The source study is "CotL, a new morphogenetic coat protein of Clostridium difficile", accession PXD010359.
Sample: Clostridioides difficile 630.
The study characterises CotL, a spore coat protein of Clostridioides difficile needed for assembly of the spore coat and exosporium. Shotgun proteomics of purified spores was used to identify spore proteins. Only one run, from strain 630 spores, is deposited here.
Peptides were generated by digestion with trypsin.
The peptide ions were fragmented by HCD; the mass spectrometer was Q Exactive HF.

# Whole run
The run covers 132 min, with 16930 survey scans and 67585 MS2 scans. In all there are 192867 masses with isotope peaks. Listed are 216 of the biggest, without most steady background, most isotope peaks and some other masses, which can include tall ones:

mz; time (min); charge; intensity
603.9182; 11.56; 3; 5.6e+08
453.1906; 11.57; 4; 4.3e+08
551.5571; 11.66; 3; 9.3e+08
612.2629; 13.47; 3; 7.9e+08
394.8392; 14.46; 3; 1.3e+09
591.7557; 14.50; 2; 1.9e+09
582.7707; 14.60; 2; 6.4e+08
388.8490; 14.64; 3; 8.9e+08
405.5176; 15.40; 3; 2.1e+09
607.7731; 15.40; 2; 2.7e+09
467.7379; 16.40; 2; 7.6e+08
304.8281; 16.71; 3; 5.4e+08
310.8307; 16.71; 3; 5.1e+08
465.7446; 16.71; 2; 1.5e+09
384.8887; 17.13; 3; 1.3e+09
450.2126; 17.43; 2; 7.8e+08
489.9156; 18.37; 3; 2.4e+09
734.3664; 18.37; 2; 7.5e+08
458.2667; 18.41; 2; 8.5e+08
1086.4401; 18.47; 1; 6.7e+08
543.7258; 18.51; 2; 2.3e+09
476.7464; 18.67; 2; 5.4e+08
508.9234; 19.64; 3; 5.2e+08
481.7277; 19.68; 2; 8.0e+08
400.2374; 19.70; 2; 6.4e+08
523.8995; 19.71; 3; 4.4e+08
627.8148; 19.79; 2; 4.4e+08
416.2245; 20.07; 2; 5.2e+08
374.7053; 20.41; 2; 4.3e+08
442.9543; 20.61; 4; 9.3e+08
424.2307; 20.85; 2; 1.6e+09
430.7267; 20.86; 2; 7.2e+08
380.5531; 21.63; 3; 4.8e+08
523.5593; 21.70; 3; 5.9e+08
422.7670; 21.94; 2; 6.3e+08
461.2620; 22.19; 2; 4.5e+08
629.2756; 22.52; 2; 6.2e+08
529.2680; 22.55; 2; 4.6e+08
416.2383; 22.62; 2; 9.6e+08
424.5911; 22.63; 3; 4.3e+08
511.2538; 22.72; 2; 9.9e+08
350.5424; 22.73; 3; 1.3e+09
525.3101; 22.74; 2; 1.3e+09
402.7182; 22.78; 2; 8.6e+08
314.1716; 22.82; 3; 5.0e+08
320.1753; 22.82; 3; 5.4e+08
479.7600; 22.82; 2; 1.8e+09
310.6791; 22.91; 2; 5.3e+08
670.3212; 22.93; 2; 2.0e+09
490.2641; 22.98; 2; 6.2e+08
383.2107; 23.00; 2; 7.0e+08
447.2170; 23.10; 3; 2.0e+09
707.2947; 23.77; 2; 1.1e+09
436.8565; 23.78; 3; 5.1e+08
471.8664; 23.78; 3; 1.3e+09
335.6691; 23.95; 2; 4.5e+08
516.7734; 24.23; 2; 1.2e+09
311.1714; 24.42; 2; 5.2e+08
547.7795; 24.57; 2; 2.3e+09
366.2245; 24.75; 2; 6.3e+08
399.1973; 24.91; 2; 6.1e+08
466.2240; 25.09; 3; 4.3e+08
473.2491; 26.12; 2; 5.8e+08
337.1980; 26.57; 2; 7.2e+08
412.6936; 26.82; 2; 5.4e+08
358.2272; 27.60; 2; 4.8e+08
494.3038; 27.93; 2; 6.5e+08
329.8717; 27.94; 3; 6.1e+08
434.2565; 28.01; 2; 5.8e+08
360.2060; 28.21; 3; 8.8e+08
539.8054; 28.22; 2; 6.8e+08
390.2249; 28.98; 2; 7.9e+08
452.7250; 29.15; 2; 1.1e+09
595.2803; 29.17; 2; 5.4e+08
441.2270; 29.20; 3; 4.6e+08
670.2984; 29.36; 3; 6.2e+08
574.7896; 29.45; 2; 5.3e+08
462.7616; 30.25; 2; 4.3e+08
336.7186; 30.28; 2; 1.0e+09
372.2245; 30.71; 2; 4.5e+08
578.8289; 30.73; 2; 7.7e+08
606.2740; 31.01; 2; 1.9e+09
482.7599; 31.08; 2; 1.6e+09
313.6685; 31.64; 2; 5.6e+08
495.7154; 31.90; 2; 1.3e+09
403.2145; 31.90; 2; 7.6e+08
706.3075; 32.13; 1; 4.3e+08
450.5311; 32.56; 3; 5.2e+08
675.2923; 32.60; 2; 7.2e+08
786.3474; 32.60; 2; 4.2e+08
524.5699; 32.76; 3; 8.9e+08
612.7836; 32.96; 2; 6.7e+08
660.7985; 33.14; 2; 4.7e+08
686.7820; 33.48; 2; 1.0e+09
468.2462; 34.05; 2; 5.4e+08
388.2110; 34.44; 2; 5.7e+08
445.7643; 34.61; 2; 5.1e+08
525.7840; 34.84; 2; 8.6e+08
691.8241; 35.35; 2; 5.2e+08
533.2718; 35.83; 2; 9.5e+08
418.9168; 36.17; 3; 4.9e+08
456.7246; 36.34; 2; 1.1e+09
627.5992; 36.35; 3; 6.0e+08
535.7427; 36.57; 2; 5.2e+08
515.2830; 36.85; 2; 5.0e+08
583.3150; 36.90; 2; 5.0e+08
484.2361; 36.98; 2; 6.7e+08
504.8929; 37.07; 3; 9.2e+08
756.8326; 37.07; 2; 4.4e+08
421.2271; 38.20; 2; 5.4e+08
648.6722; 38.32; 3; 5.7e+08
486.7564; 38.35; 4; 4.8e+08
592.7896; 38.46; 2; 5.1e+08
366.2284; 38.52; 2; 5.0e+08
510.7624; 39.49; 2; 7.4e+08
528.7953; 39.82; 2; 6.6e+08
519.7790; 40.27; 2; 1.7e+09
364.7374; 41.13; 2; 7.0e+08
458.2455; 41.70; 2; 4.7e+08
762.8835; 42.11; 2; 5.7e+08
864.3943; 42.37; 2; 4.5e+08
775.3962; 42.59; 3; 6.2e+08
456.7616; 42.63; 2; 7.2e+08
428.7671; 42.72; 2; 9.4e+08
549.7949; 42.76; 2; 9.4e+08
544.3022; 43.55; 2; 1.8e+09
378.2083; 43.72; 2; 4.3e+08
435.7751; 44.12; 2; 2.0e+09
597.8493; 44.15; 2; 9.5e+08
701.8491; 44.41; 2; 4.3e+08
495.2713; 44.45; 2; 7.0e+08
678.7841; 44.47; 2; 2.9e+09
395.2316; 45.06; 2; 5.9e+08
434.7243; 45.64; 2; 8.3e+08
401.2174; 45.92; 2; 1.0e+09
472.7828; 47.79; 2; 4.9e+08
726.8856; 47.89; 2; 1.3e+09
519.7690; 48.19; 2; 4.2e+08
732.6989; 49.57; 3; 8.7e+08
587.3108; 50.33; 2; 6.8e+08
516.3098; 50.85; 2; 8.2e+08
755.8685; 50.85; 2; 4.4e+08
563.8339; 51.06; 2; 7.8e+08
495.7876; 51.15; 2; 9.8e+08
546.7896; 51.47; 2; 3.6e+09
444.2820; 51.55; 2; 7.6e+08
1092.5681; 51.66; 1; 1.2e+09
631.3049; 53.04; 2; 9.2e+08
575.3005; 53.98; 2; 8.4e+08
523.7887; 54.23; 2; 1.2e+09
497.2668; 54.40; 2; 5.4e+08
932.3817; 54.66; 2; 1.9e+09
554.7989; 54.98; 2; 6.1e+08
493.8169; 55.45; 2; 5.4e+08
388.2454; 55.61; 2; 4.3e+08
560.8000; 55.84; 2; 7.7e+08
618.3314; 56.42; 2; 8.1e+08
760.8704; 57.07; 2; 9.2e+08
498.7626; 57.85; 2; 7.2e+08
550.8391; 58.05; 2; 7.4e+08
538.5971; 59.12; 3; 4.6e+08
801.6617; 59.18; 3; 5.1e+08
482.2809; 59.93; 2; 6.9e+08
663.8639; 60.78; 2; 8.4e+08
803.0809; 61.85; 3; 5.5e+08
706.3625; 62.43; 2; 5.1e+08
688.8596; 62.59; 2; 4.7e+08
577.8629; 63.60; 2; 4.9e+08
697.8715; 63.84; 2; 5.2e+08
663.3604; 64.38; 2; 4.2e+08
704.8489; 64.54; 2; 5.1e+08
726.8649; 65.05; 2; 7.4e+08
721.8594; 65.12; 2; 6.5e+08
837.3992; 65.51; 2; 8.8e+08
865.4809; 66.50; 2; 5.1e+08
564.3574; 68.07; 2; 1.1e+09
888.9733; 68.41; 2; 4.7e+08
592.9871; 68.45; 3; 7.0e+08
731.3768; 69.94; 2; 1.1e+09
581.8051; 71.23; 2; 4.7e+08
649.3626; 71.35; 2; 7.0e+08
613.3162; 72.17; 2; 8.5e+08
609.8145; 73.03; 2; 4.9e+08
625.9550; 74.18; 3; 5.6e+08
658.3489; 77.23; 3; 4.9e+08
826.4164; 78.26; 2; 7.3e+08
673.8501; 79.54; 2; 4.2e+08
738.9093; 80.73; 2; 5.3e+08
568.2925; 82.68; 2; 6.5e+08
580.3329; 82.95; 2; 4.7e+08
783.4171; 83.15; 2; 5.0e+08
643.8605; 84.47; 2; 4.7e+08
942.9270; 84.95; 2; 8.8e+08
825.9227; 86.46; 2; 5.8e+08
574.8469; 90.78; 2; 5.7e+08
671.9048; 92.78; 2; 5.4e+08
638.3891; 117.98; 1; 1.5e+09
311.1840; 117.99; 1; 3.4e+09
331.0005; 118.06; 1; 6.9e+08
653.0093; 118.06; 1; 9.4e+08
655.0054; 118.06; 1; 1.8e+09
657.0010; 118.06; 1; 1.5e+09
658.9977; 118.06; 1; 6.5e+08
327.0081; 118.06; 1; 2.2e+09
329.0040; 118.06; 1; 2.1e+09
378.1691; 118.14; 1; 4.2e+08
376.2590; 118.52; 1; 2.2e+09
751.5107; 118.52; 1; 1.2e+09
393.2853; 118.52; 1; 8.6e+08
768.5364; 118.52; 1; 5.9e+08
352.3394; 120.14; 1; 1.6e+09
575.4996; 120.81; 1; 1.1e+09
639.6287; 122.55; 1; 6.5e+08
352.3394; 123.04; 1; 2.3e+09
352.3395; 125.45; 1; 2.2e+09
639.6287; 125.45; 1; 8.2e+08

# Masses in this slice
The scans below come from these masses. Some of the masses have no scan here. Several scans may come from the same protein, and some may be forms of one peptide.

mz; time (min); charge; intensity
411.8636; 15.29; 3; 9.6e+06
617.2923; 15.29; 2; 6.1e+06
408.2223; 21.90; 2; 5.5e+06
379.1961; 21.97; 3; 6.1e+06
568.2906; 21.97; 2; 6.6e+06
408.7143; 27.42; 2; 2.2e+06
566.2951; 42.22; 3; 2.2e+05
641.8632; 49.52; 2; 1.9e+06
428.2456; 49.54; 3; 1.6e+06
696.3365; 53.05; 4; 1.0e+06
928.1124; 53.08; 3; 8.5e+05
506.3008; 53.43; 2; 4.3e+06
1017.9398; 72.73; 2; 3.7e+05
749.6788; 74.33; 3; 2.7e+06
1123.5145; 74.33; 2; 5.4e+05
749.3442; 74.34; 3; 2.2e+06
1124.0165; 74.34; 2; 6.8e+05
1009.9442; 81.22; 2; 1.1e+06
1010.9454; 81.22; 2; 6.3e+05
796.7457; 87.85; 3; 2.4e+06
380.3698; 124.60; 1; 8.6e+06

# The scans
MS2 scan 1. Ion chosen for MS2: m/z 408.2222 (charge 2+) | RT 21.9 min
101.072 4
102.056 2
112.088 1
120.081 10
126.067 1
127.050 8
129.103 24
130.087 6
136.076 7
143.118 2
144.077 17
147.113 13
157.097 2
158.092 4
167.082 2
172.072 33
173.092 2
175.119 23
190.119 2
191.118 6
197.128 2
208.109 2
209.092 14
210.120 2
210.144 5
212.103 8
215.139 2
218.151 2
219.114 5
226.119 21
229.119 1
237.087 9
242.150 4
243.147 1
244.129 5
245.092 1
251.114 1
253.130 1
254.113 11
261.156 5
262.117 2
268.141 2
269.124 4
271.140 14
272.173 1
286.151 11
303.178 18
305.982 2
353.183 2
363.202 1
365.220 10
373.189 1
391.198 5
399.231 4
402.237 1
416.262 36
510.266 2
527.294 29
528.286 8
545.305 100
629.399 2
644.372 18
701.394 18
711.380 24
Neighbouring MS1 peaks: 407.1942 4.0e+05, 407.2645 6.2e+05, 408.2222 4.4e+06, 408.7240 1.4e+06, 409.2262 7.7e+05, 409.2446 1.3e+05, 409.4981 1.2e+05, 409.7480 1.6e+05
Candidate sequences:
1) NGVELQR, 99%
Matched peaks:
| m/z | ion |
|---|---|
| 101.072 | Q immonium |
| 102.056 | E immonium |
| 112.088 | R-NH3 immonium |
| 129.103 | int(GV-CO) |
| 144.077 | a2+ |
| 157.097 | int(GV) |
| 158.092 | y1-NH3+ |
| 172.072 | b2+ |
| 175.119 | y1+ |
| 229.119 | int(VE) |
| 242.150 | int(LQ) |
| 243.147 | a3+ |
| 253.130 | b3-H2O+ |
| 254.113 | b3-NH3+ |
| 271.140 | b3+ |
| 286.151 | y2-NH3+ |
| 303.178 | y2+ |
| 399.231 | y3-NH3+ |
| 416.262 | y3+ |
| 527.294 | y4-H2O+ |
| 545.305 | y4+ |
| 644.372 | y5+ |
| 701.394 | y6+ |

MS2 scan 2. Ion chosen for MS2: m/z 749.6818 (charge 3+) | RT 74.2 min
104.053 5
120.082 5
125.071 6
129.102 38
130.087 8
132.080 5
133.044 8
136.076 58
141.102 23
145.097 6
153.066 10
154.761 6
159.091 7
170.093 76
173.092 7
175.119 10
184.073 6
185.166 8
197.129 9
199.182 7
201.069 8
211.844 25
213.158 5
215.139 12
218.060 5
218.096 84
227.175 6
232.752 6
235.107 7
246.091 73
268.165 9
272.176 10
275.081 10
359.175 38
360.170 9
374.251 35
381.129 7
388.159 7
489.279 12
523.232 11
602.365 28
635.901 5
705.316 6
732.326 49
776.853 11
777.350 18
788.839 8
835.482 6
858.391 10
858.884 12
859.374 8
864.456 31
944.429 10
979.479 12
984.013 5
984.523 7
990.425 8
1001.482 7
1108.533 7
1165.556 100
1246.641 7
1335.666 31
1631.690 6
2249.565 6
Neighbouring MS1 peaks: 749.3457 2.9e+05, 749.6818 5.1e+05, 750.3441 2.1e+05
Candidate sequences:
1) NMITAYGC[Carbamidomethyl]GIGEDFDIDKAR picked at isotope +1, 99%
Matched peaks:
| m/z | ion |
|---|---|
| 104.053 | M immonium |
| 120.082 | F immonium |
| 133.044 | C(cam) immonium |
| 136.076 | Y immonium |
| 145.097 | int(TA-CO) |
| 173.092 | int(TA) |
| 175.119 | y1+ |
| 197.129 | int(IT-H2O) |
| 215.139 | int(IT) |
| 218.060 | int(GC[Carbamidomethyl]) |
| 218.096 | a2+ |
| 235.107 | int(AY) |
| 246.091 | b2+ |
| 275.081 | int(GC[Carbamidomethyl]G) |
| 359.175 | b3+ |
| 374.251 | y3+ |
| 489.279 | y4+ |
| 602.365 | y5+ |
| 776.853 | y14++ |
| 777.350 | y14++ 13C |
| 858.391 | y15++ |
| 864.456 | y7+ |
| 944.429 | y17++ |
| 979.479 | y8+ |
| 1108.533 | y9+ |
| 1165.556 | y10+ |
| 1335.666 | y12+ |

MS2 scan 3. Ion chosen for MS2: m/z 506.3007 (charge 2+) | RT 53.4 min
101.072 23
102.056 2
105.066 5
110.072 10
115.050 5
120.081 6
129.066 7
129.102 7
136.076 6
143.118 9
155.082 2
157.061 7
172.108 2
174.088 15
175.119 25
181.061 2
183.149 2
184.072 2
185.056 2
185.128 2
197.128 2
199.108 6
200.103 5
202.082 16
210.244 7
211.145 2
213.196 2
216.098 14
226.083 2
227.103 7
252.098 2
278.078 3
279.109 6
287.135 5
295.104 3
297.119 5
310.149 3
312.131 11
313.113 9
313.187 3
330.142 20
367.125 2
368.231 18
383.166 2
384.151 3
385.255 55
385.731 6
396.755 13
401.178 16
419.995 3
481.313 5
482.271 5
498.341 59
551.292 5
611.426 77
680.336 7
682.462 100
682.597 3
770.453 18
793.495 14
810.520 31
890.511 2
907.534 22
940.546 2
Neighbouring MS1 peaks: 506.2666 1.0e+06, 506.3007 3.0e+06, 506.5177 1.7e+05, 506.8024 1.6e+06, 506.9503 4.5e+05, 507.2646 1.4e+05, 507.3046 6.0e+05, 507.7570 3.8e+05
Candidate sequences:
1) NSQAILPLR, 99%
Matched peaks:
| m/z | ion |
|---|---|
| 101.072 | Q immonium |
| 172.108 | int(QA-CO) |
| 174.088 | a2+ |
| 175.119 | y1+ |
| 183.149 | int(LP-CO) |
| 184.072 | b2-H2O+ |
| 185.056 | b2-NH3+ |
| 185.128 | int(AI) |
| 200.103 | int(QA) |
| 202.082 | b2+ |
| 211.145 | int(LP) |
| 216.098 | int(SQ) |
| 287.135 | int(SQA) |
| 312.131 | b3-H2O+ |
| 313.113 | b3-NH3+ |
| 313.187 | int(QAI) |
| 330.142 | b3+ |
| 368.231 | y3-NH3+ |
| 383.166 | b4-H2O+ |
| 384.151 | b4-NH3+ |
| 385.255 | y3+ |
| 401.178 | b4+ |
| 481.313 | y4-NH3+ |
| 498.341 | y4+ |
| 611.426 | y5+ |
| 682.462 | y6+ |
| 793.495 | y7-NH3+ |
| 810.520 | y7+ |

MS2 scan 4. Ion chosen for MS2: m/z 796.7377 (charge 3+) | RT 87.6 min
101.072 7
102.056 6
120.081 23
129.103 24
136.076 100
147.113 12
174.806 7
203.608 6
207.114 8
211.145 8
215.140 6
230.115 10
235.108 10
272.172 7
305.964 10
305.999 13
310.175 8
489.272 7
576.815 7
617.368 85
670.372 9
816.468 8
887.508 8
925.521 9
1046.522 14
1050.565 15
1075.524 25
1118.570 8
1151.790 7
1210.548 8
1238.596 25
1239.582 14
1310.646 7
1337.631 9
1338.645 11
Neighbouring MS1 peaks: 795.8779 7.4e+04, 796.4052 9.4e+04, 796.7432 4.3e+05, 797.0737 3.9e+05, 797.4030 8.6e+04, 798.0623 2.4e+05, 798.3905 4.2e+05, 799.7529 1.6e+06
Candidate sequences:
1) YMRPLIDEGYVYAAQPPLYK picked at isotope +1, 90%
Matched peaks:
| m/z | ion |
|---|---|
| 101.072 | Q immonium |
| 102.056 | E immonium |
| 129.103 | y1-H2O+ |
| 136.076 | Y immonium |
| 147.113 | y1+ |
| 207.114 | int(YA-CO) |
| 211.145 | int(PL) |
| 235.108 | int(YA) |
| 310.175 | y2+ |
| 617.368 | y5+ |
| 816.468 | y7+ |
| 887.508 | y8+ |
| 1050.565 | y9+ |
| 1075.524 | b9+ |
| 1238.596 | b10+ |
| 1337.631 | b11+ |
| 1338.645 | b11+ 13C |

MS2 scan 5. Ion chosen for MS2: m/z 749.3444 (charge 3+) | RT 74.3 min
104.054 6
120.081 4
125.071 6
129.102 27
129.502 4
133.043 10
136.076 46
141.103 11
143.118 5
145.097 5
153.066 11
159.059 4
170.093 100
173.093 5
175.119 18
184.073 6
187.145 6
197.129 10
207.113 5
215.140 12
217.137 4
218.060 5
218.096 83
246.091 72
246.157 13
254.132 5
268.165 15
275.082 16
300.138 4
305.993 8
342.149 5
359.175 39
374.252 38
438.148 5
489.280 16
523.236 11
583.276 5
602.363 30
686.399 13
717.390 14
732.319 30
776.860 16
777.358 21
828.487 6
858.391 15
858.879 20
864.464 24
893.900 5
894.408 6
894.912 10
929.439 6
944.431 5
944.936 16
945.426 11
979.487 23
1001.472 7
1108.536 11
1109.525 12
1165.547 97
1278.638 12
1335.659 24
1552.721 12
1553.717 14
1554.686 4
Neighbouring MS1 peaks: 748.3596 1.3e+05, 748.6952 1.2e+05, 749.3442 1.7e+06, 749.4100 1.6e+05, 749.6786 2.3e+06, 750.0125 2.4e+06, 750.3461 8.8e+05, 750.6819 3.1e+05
Candidate sequences:
1) NMITAYGC[Carbamidomethyl]GIGEDFDIDKAR, 99%
Matched peaks:
| m/z | ion |
|---|---|
| 104.054 | M immonium |
| 120.081 | F immonium |
| 133.043 | C(cam) immonium |
| 136.076 | Y immonium |
| 145.097 | int(TA-CO) |
| 173.093 | int(TA) |
| 175.119 | y1+ |
| 187.145 | int(IT-CO) |
| 197.129 | int(IT-H2O) |
| 215.140 | int(IT) |
| 218.060 | int(GC[Carbamidomethyl]) |
| 218.096 | a2+ |
| 246.091 | b2+ |
| 246.157 | y2+ |
| 275.082 | int(GC[Carbamidomethyl]G) |
| 342.149 | b3-NH3+ |
| 359.175 | b3+ |
| 374.252 | y3+ |
| 438.148 | int(YGC[Carbamidomethyl]G) |
| 489.280 | y4+ |
| 583.276 | y10++ |
| 602.363 | y5+ |
| 717.390 | y6+ |
| 776.860 | y14++ |
| 777.358 | y14++ 13C |
| 858.391 | y15++ |
| 864.464 | y7+ |
| 944.431 | y17++ |
| 979.487 | y8+ |
| 1108.536 | y9+ |
| 1165.547 | y10+ |
| 1278.638 | y11+ |
| 1335.659 | y12+ |
| 1552.721 | y14+ |
| 1553.717 | y14+ 13C |

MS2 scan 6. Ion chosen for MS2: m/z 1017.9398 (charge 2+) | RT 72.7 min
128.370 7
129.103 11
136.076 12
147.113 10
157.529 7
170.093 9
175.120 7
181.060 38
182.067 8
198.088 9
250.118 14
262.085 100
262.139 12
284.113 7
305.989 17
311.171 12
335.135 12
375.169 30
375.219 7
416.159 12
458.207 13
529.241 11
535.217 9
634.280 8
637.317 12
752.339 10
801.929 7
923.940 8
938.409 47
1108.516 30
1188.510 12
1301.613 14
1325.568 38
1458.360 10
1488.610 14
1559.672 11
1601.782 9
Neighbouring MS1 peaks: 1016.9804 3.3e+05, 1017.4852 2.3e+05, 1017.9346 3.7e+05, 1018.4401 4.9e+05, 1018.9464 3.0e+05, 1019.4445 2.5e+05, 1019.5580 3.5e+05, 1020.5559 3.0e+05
Candidate sequences:
1) NM[Oxidation]ITAYGC[Carbamidomethyl]GIGEDFDIDK, 99%
Matched peaks:
| m/z | ion |
|---|---|
| 129.103 | y1-H2O+ |
| 136.076 | Y immonium |
| 147.113 | y1+ |
| 198.088 | b2-CH4SO+ |
| 262.085 | b2+ |
| 262.139 | y2+ |
| 311.171 | b3-CH4SO+ |
| 375.169 | b3+ |
| 375.219 | y3+ |
| 458.207 | b4-H2O+ |
| 529.241 | b5-H2O+ |
| 637.317 | y5+ |
| 752.339 | y6+ |
| 938.409 | y8+ |
| 1108.516 | y10+ |
| 1325.568 | y12+ |
| 1559.672 | y14+ |

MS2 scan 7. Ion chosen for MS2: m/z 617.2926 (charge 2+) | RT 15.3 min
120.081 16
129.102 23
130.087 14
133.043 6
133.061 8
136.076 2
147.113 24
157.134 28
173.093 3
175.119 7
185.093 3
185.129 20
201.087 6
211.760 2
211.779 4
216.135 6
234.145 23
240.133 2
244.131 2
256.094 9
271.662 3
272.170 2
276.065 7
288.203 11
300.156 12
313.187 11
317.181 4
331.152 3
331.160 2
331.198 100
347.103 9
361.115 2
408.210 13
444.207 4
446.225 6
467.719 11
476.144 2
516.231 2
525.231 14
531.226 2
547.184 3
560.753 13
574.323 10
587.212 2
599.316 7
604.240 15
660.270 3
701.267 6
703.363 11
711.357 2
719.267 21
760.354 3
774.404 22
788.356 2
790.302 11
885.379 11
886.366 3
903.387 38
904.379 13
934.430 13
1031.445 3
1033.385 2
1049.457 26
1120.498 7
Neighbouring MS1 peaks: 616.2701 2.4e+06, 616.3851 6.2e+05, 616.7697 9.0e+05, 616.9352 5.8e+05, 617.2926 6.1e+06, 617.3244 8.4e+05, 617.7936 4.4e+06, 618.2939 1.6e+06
Candidate sequences:
1) LADC[Carbamidomethyl]AEKDPSK, 99%
Matched peaks:
| m/z | ion |
|---|---|
| 129.102 | y1-H2O+ |
| 130.087 | y1-NH3+ |
| 133.043 | C(cam) immonium |
| 147.113 | y1+ |
| 157.134 | a2+ |
| 173.093 | int(AE-CO) |
| 185.093 | int(PS) |
| 185.129 | b2+ |
| 201.087 | int(AE) |
| 216.135 | y2-H2O+ |
| 234.145 | y2+ |
| 244.131 | int(KD) |
| 276.065 | int(DC[Carbamidomethyl]) |
| 300.156 | b3+ |
| 313.187 | y3-H2O+ |
| 331.198 | y3+ |
| 347.103 | int(ADC[Carbamidomethyl]) |
| 361.115 | int(C[Carbamidomethyl]AE) |
| 444.207 | int(AEKD) |
| 446.225 | y4+ |
| 467.719 | y8++ |
| 476.144 | int(DC[Carbamidomethyl]AE) |
| 516.231 | y9-H2O++ |
| 525.231 | y9++ |
| 531.226 | b5+ |
| 560.753 | y10++ |
| 574.323 | y5+ |
| 660.270 | b6+ |
| 703.363 | y6+ |
| 774.404 | y7+ |
| 788.356 | b7+ |
| 885.379 | b8-H2O+ |
| 886.366 | b8-NH3+ |
| 903.387 | b8+ |
| 934.430 | y8+ |
| 1031.445 | y9-H2O+ |
| 1049.457 | y9+ |
| 1120.498 | y10+ |

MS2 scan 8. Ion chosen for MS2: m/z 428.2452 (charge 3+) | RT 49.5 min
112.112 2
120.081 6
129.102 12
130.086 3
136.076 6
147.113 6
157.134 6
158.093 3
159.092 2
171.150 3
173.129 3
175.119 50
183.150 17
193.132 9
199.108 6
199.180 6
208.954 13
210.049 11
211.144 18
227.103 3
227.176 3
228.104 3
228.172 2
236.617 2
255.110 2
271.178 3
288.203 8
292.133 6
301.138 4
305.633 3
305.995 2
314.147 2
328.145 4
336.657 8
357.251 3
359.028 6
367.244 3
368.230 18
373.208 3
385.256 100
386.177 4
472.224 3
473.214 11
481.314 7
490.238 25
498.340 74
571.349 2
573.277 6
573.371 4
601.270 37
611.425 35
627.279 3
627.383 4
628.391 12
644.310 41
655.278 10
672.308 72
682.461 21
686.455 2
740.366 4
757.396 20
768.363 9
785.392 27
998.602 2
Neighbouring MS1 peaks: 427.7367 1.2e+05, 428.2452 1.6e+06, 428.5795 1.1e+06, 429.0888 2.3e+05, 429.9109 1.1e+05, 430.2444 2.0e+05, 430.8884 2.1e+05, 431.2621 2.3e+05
Relative to scan 3, the neutral mass is about 271.13 Da heavier. Shared peaks include scan 3's y1+, y3+, y4+, y5+ and y6+. Moved by the same mass: that scan's b2+ to 473.214 (b4+ here), b3+ to 601.270 (b5+ here), b4+ to 672.308 (b6+ here).
Candidate sequences:
1) DRNSQAILPLR, 99%
Matched peaks:
| m/z | ion |
|---|---|
| 158.093 | y1-NH3+ |
| 175.119 | y1+ |
| 183.150 | int(LP-CO) |
| 193.132 | y3++ |
| 199.180 | int(IL-CO) |
| 211.144 | int(LP) |
| 227.176 | int(IL) |
| 228.104 | b4-H2O++ |
| 255.110 | b2-NH3+ |
| 271.178 | y2-NH3+ |
| 288.203 | y2+ |
| 292.133 | b5-H2O++ |
| 301.138 | b5++ |
| 328.145 | b6-NH3++ |
| 336.657 | b6++ |
| 367.244 | y3-H2O+ |
| 368.230 | y3-NH3+ |
| 385.256 | y3+ |
| 386.177 | b3+ |
| 473.214 | b4+ |
| 481.314 | y4-NH3+ |
| 498.340 | y4+ |
| 573.277 | a5+ |
| 601.270 | b5+ |
| 611.425 | y5+ |
| 644.310 | a6+ |
| 655.278 | b6-NH3+ |
| 672.308 | b6+ |
| 682.461 | y6+ |
| 757.396 | a7+ |
| 768.363 | b7-NH3+ |
| 785.392 | b7+ |

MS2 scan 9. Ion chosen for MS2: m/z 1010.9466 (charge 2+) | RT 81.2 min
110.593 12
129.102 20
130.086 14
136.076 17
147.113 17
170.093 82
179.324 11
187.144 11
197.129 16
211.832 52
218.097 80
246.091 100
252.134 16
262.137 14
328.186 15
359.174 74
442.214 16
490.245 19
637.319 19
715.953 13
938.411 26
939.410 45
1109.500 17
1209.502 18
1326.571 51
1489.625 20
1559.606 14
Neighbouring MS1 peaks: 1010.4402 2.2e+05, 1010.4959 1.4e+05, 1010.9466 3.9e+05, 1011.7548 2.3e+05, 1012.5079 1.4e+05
Candidate sequences:
1) NMITAYGC[Carbamidomethyl]GIGEDFDIDK picked at isotope +2, 90%
Matched peaks:
| m/z | ion |
|---|---|
| 129.102 | y1-H2O+ |
| 130.086 | y1-NH3+ |
| 136.076 | Y immonium |
| 147.113 | y1+ |
| 218.097 | a2+ |
| 246.091 | b2+ |
| 262.137 | y2+ |
| 359.174 | b3+ |
| 442.214 | b4-H2O+ |
| 490.245 | y4+ |
| 637.319 | y5+ |
| 938.411 | y8+ |
| 939.410 | y8+ 13C |

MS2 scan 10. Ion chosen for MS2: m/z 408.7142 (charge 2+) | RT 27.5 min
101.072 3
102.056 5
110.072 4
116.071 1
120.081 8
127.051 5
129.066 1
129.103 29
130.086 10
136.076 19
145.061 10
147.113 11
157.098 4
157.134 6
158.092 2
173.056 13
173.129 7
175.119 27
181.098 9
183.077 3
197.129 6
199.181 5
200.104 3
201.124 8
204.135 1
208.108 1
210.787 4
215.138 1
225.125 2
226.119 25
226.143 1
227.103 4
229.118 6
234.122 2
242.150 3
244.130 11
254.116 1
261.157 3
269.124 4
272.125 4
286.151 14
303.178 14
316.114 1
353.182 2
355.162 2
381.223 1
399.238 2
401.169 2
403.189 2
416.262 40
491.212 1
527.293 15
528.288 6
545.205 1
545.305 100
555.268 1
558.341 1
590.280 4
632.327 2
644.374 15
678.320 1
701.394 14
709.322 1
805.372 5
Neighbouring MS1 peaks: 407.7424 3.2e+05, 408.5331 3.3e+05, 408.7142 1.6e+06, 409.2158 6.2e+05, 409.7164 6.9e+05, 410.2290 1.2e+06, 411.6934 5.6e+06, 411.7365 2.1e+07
Relative to scan 1, the neutral mass is about 0.98 Da heavier. Recurring here: scan 1's y1+, y2+, y3+, y4+, y5+ and y6+. Moved by the same mass: scan 1's b2+ to 173.056, b3+ to 272.125.
Candidate sequences:
1) N[Deamidated]GVELQR, 99%
Matched peaks:
| m/z | ion |
|---|---|
| 101.072 | Q immonium |
| 102.056 | E immonium |
| 129.103 | int(GV-CO) |
| 145.061 | a2+ |
| 157.098 | int(GV) |
| 158.092 | y1-NH3+ |
| 173.056 | b2+ |
| 175.119 | y1+ |
| 201.124 | int(VE-CO) |
| 229.118 | int(VE) |
| 242.150 | int(LQ) |
| 244.130 | a3+ |
| 254.116 | b3-H2O+ |
| 272.125 | b3+ |
| 286.151 | y2-NH3+ |
| 303.178 | y2+ |
| 399.238 | y3-NH3+ |
| 401.169 | b4+ |
| 416.262 | y3+ |
| 527.293 | y4-H2O+ |
| 545.305 | y4+ |
| 644.374 | y5+ |
| 701.394 | y6+ |

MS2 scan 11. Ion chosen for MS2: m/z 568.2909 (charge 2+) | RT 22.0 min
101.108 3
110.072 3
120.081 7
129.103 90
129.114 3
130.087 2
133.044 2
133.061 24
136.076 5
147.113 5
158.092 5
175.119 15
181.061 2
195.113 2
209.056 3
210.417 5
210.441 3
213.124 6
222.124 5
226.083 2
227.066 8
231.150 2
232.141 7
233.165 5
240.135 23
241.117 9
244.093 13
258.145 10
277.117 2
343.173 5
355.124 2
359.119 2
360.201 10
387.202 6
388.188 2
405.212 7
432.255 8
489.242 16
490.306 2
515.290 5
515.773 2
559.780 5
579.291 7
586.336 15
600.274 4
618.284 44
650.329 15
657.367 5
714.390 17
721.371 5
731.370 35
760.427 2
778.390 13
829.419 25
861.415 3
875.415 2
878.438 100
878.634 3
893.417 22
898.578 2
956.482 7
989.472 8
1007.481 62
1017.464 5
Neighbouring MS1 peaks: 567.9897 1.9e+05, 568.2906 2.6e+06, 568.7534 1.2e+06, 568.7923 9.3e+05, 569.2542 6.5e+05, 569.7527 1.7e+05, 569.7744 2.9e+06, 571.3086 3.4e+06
Candidate sequences:
1) KEFIEENAR, 99%
Matched peaks:
| m/z | ion |
|---|---|
| 101.108 | a1+ |
| 120.081 | F immonium |
| 129.114 | R immonium |
| 158.092 | y1-NH3+ |
| 175.119 | y1+ |
| 226.083 | int(EN-H2O) |
| 240.135 | b2-H2O+ |
| 241.117 | b2-NH3+ |
| 244.093 | int(EN) |
| 258.145 | b2+ |
| 277.117 | int(EF) |
| 343.173 | y3-NH3+ |
| 360.201 | y3+ |
| 387.202 | b3-H2O+ |
| 388.188 | b3-NH3+ |
| 405.212 | b3+ |
| 489.242 | y4+ |
| 559.780 | prec-NH3++ |
| 600.274 | y5-H2O+ |
| 618.284 | y5+ |
| 731.370 | y6+ |
| 861.415 | y7-NH3+ |
| 878.438 | y7+ |
| 989.472 | y8-H2O+ |
| 1007.481 | y8+ |

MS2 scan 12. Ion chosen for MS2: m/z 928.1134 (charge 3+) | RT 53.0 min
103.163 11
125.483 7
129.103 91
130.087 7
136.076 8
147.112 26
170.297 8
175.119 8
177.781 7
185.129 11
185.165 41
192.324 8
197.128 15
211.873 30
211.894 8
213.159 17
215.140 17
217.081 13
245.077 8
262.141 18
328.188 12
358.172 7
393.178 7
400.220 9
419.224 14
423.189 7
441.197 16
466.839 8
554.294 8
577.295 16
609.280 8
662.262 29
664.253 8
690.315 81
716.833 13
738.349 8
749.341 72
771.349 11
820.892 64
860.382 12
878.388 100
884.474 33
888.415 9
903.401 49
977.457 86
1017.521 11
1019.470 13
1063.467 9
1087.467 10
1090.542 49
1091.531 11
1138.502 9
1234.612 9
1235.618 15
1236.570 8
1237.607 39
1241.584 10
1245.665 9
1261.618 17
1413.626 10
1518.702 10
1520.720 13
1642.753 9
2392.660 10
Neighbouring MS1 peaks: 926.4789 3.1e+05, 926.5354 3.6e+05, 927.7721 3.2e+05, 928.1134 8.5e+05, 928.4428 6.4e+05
Candidate sequences:
1) LADC[Carbamidomethyl]AEKDPSKSEIFLVEGDSAGGSAK picked at isotope +1, 90%
Matched peaks:
| m/z | ion |
|---|---|
| 129.103 | y1-H2O+ |
| 130.087 | y1-NH3+ |
| 147.112 | y1+ |
| 185.129 | b2+ |
| 400.220 | int(PSKS) |
| 419.224 | y5+ |
| 577.295 | y7+ |
| 749.341 | y9+ |
| 771.349 | b7-NH3+ |
| 860.382 | y10-H2O+ |
| 878.388 | y10+ |
| 903.401 | b8+ |
| 977.457 | y11+ |
| 1087.467 | b10+ |
| 1090.542 | y12+ |
| 1237.607 | y13+ |
| 1241.584 | y24++ |
| 1413.626 | b13-H2O+ |

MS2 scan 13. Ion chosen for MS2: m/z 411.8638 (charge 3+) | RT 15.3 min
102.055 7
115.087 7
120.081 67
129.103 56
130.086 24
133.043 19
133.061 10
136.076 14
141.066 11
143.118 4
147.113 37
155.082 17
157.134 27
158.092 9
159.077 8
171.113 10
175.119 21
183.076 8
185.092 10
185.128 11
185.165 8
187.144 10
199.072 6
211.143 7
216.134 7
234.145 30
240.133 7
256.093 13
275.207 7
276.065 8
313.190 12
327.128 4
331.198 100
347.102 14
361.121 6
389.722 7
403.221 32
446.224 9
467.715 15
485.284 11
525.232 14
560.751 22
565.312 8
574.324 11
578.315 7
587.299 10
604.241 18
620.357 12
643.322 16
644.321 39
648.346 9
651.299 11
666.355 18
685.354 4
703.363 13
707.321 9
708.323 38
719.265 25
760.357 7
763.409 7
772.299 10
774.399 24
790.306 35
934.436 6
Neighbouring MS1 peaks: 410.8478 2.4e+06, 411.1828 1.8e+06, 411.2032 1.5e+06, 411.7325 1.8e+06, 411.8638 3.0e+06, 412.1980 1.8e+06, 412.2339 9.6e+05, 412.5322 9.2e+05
Same neutral mass as scan 7, in a different charge state and at about the same time. Recurring here: scan 7's y4+, y5+, y6+, y7+, y8+, y8++, y9++ and y10++.
Candidate sequences:
1) LADC[Carbamidomethyl]AEKDPSK, 99%
Matched peaks:
| m/z | ion |
|---|---|
| 102.055 | E immonium |
| 129.103 | y1-H2O+ |
| 130.086 | y1-NH3+ |
| 133.043 | C(cam) immonium |
| 147.113 | y1+ |
| 157.134 | a2+ |
| 185.128 | b2+ |
| 216.134 | y2-H2O+ |
| 234.145 | y2+ |
| 313.190 | y3-H2O+ |
| 331.198 | y3+ |
| 347.102 | int(ADC[Carbamidomethyl]) |
| 361.121 | int(C[Carbamidomethyl]AE) |
| 446.224 | y4+ |
| 467.715 | y8++ |
| 525.232 | y9++ |
| 560.751 | y10++ |
| 574.324 | y5+ |
| 685.354 | y6-H2O+ |
| 703.363 | y6+ |
| 774.399 | y7+ |
| 934.436 | y8+ |

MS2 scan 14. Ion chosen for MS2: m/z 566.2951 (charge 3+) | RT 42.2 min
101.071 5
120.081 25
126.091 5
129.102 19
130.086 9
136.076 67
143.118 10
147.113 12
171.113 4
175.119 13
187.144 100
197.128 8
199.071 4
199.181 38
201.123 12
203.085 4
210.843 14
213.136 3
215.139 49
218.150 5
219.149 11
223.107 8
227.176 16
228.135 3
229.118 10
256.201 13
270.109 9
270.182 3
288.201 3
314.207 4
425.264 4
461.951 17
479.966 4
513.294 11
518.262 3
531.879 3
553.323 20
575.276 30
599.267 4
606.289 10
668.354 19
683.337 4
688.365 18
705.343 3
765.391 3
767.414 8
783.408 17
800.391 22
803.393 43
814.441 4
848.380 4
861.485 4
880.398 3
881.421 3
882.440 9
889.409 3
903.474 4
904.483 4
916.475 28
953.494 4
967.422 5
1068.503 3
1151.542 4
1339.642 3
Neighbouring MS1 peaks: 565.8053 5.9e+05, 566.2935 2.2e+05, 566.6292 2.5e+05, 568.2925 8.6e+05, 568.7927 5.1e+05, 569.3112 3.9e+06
Candidate sequences:
1) IIIM[Carbamidomethyl]TDADVDGAHIR, 15%
2) [Carbamidomethyl]-IIIMTDADVDGAHIR, 15%
The doubt is over which residue is modified.
Matched peaks (best match):
| m/z | ion |
|---|---|
| 175.119 | y1+ |
| 199.181 | a2+ |
| 213.136 | y3++ |
| 227.176 | b2+ |
| 288.201 | y2+ |
| 425.264 | y3+ |
| 553.323 | y5+ |
| 668.354 | y6+ |
| 705.343 | b13++ |
| 767.414 | y7+ |
| 882.440 | y8+ |
| 953.494 | y9+ |
| 1068.503 | y10+ |
| 1151.542 | y11-H2O+ |

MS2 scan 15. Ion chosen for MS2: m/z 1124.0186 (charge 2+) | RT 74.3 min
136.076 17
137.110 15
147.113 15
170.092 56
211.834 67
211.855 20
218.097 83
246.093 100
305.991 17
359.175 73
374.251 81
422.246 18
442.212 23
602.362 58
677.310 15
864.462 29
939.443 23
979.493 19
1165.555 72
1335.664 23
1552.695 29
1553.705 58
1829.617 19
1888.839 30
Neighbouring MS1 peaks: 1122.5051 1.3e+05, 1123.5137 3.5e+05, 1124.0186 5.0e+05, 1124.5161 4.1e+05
Candidate sequences:
1) NMITAYGC[Carbamidomethyl]GIGEDFDIDKAR picked at isotope +1, 90%
Matched peaks:
| m/z | ion |
|---|---|
| 136.076 | Y immonium |
| 218.097 | a2+ |
| 246.093 | b2+ |
| 359.175 | b3+ |
| 374.251 | y3+ |
| 442.212 | b4-H2O+ |
| 602.362 | y5+ |
| 677.310 | b6-NH3+ |
| 864.462 | y7+ |
| 979.493 | y8+ |
| 1165.555 | y10+ |
| 1335.664 | y12+ |
| 1552.695 | y14+ |
| 1553.705 | y14+ 13C |

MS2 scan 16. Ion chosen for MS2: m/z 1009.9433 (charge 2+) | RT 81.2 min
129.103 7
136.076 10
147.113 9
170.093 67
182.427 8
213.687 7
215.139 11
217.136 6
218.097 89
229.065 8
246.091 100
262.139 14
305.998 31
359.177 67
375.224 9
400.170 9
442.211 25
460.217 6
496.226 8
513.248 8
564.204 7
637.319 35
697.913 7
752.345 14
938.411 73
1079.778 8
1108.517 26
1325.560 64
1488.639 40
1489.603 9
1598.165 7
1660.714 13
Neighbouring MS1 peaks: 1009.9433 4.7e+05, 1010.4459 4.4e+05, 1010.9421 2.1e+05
Against scan 6, the neutral mass is about 15.99 Da lighter. Recurring here: scan 6's y1+, y2+, y3+, y5+, y6+, y8+, y10+ and y12+. Shifted by that mass: scan 6's b2+ to 246.091, b3+ to 359.177.
Candidate sequences:
1) NMITAYGC[Carbamidomethyl]GIGEDFDIDK, 99%
Matched peaks:
| m/z | ion |
|---|---|
| 129.103 | y1-H2O+ |
| 136.076 | Y immonium |
| 147.113 | y1+ |
| 215.139 | int(IT) |
| 218.097 | a2+ |
| 229.065 | b2-NH3+ |
| 246.091 | b2+ |
| 262.139 | y2+ |
| 359.177 | b3+ |
| 375.224 | y3+ |
| 442.211 | b4-H2O+ |
| 460.217 | b4+ |
| 513.248 | b5-H2O+ |
| 637.319 | y5+ |
| 752.345 | y6+ |
| 938.411 | y8+ |
| 1108.517 | y10+ |
| 1325.560 | y12+ |
| 1488.639 | y13+ |
| 1660.714 | y15+ |

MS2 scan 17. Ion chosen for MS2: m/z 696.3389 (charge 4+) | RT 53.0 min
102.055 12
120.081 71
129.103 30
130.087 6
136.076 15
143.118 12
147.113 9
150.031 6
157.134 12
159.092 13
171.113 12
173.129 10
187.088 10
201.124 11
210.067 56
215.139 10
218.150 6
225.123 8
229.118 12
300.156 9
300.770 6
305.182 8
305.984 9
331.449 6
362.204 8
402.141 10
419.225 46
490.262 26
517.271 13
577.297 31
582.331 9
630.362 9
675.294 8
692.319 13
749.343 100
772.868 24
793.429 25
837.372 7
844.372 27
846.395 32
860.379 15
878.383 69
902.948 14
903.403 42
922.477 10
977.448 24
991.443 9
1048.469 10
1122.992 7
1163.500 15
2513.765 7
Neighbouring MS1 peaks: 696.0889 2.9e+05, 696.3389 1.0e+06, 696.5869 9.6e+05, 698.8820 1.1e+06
Candidate sequences:
1) LADC[Carbamidomethyl]AEKDPSKSEIFLVEGDSAGGSAK picked at isotope +1, 98%
Matched peaks:
| m/z | ion |
|---|---|
| 102.055 | E immonium |
| 120.081 | F immonium |
| 129.103 | y1-H2O+ |
| 130.087 | y1-NH3+ |
| 147.113 | y1+ |
| 157.134 | a2+ |
| 201.124 | y2-NH3+ |
| 218.150 | y2+ |
| 229.118 | int(VE) |
| 300.156 | b3+ |
| 305.182 | y3+ |
| 362.204 | y4+ |
| 419.225 | y5+ |
| 490.262 | y6+ |
| 577.297 | y7+ |
| 675.294 | y8-NH3+ |
| 692.319 | y8+ |
| 749.343 | y9+ |
| 772.868 | b14++ |
| 846.395 | b15++ |
| 860.379 | y10-H2O+ |
| 878.383 | y10+ |
| 902.948 | b16++ |
| 977.448 | y11+ |

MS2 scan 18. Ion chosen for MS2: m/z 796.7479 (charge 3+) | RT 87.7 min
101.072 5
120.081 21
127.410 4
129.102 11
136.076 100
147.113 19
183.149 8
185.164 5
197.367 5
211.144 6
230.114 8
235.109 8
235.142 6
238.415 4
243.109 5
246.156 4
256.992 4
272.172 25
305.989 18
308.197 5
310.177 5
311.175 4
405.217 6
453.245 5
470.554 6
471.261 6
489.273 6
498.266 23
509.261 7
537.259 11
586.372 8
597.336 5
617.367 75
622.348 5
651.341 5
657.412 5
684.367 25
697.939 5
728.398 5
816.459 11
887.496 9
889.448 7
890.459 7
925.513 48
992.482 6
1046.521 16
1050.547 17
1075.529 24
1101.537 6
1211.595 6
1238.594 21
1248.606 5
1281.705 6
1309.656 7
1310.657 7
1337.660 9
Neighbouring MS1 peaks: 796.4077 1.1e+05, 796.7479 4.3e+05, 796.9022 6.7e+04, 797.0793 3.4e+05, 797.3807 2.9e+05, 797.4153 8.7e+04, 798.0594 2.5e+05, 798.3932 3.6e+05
Candidate sequences:
1) YMRPLIDEGYVYAAQPPLYK picked at isotope +1, 90%
Matched peaks:
| m/z | ion |
|---|---|
| 101.072 | Q immonium |
| 129.102 | y1-H2O+ |
| 136.076 | Y immonium |
| 147.113 | y1+ |
| 183.149 | int(PL-CO) |
| 211.144 | int(PL) |
| 235.109 | int(YA) |
| 308.197 | int(PPL) |
| 310.177 | y2+ |
| 405.217 | int(VYAA) |
| 471.261 | int(PPLY) |
| 617.367 | y5+ |
| 728.398 | y6-NH3+ |
| 816.459 | y7+ |
| 887.496 | y8+ |
| 889.448 | b7+ |
| 1050.547 | y9+ |
| 1075.529 | b9+ |
| 1238.594 | b10+ |
| 1309.656 | a11+ |
| 1310.657 | a11+ 13C |
| 1337.660 | b11+ |

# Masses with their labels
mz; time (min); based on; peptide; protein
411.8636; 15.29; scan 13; LADC[Carbamidomethyl]AEKDPSK; gyrB
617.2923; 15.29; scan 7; LADC[Carbamidomethyl]AEKDPSK; gyrB
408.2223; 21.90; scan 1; NGVELQR; gyrB
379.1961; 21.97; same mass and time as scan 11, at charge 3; KEFIEENAR; gyrB
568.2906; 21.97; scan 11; KEFIEENAR; gyrB
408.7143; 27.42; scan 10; N[Deamidated]GVELQR; gyrB
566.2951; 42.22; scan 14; IIIM[Carbamidomethyl]TDADVDGAHIR (only a guess); gyrB, if the peptide is right
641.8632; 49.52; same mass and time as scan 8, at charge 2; DRNSQAILPLR; gyrB
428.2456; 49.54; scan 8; DRNSQAILPLR; gyrB
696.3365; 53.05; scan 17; LADC[Carbamidomethyl]AEKDPSKSEIFLVEGDSAGGSAK picked at isotope +1; gyrB
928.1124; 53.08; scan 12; LADC[Carbamidomethyl]AEKDPSKSEIFLVEGDSAGGSAK picked at isotope +1; gyrB
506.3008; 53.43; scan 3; NSQAILPLR; gyrB
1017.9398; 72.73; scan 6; NM[Oxidation]ITAYGC[Carbamidomethyl]GIGEDFDIDK; gyrB
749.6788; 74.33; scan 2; NMITAYGC[Carbamidomethyl]GIGEDFDIDKAR picked at isotope +1; gyrB
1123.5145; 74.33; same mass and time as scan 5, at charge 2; NMITAYGC[Carbamidomethyl]GIGEDFDIDKAR; gyrB
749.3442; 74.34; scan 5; NMITAYGC[Carbamidomethyl]GIGEDFDIDKAR; gyrB
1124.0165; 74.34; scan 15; NMITAYGC[Carbamidomethyl]GIGEDFDIDKAR picked at isotope +1; gyrB
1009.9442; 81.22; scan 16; NMITAYGC[Carbamidomethyl]GIGEDFDIDK; gyrB
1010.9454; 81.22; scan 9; NMITAYGC[Carbamidomethyl]GIGEDFDIDK picked at isotope +2; gyrB
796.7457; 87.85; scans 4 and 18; YMRPLIDEGYVYAAQPPLYK picked at isotope +1; gyrB
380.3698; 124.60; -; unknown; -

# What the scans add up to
- Scans 1, 2, 3, 4, 5, 6, 7, 8, 9, 10, 11, 12, 13, 15, 16, 17 and 18: 9 peptides of DNA gyrase subunit B (gyrB, Q18C89). These scans cover residues 407-433, 437-447, 469-488, 516-535, 561-567 and 618-626 of its 633 residues. Scan 14 may belong here too.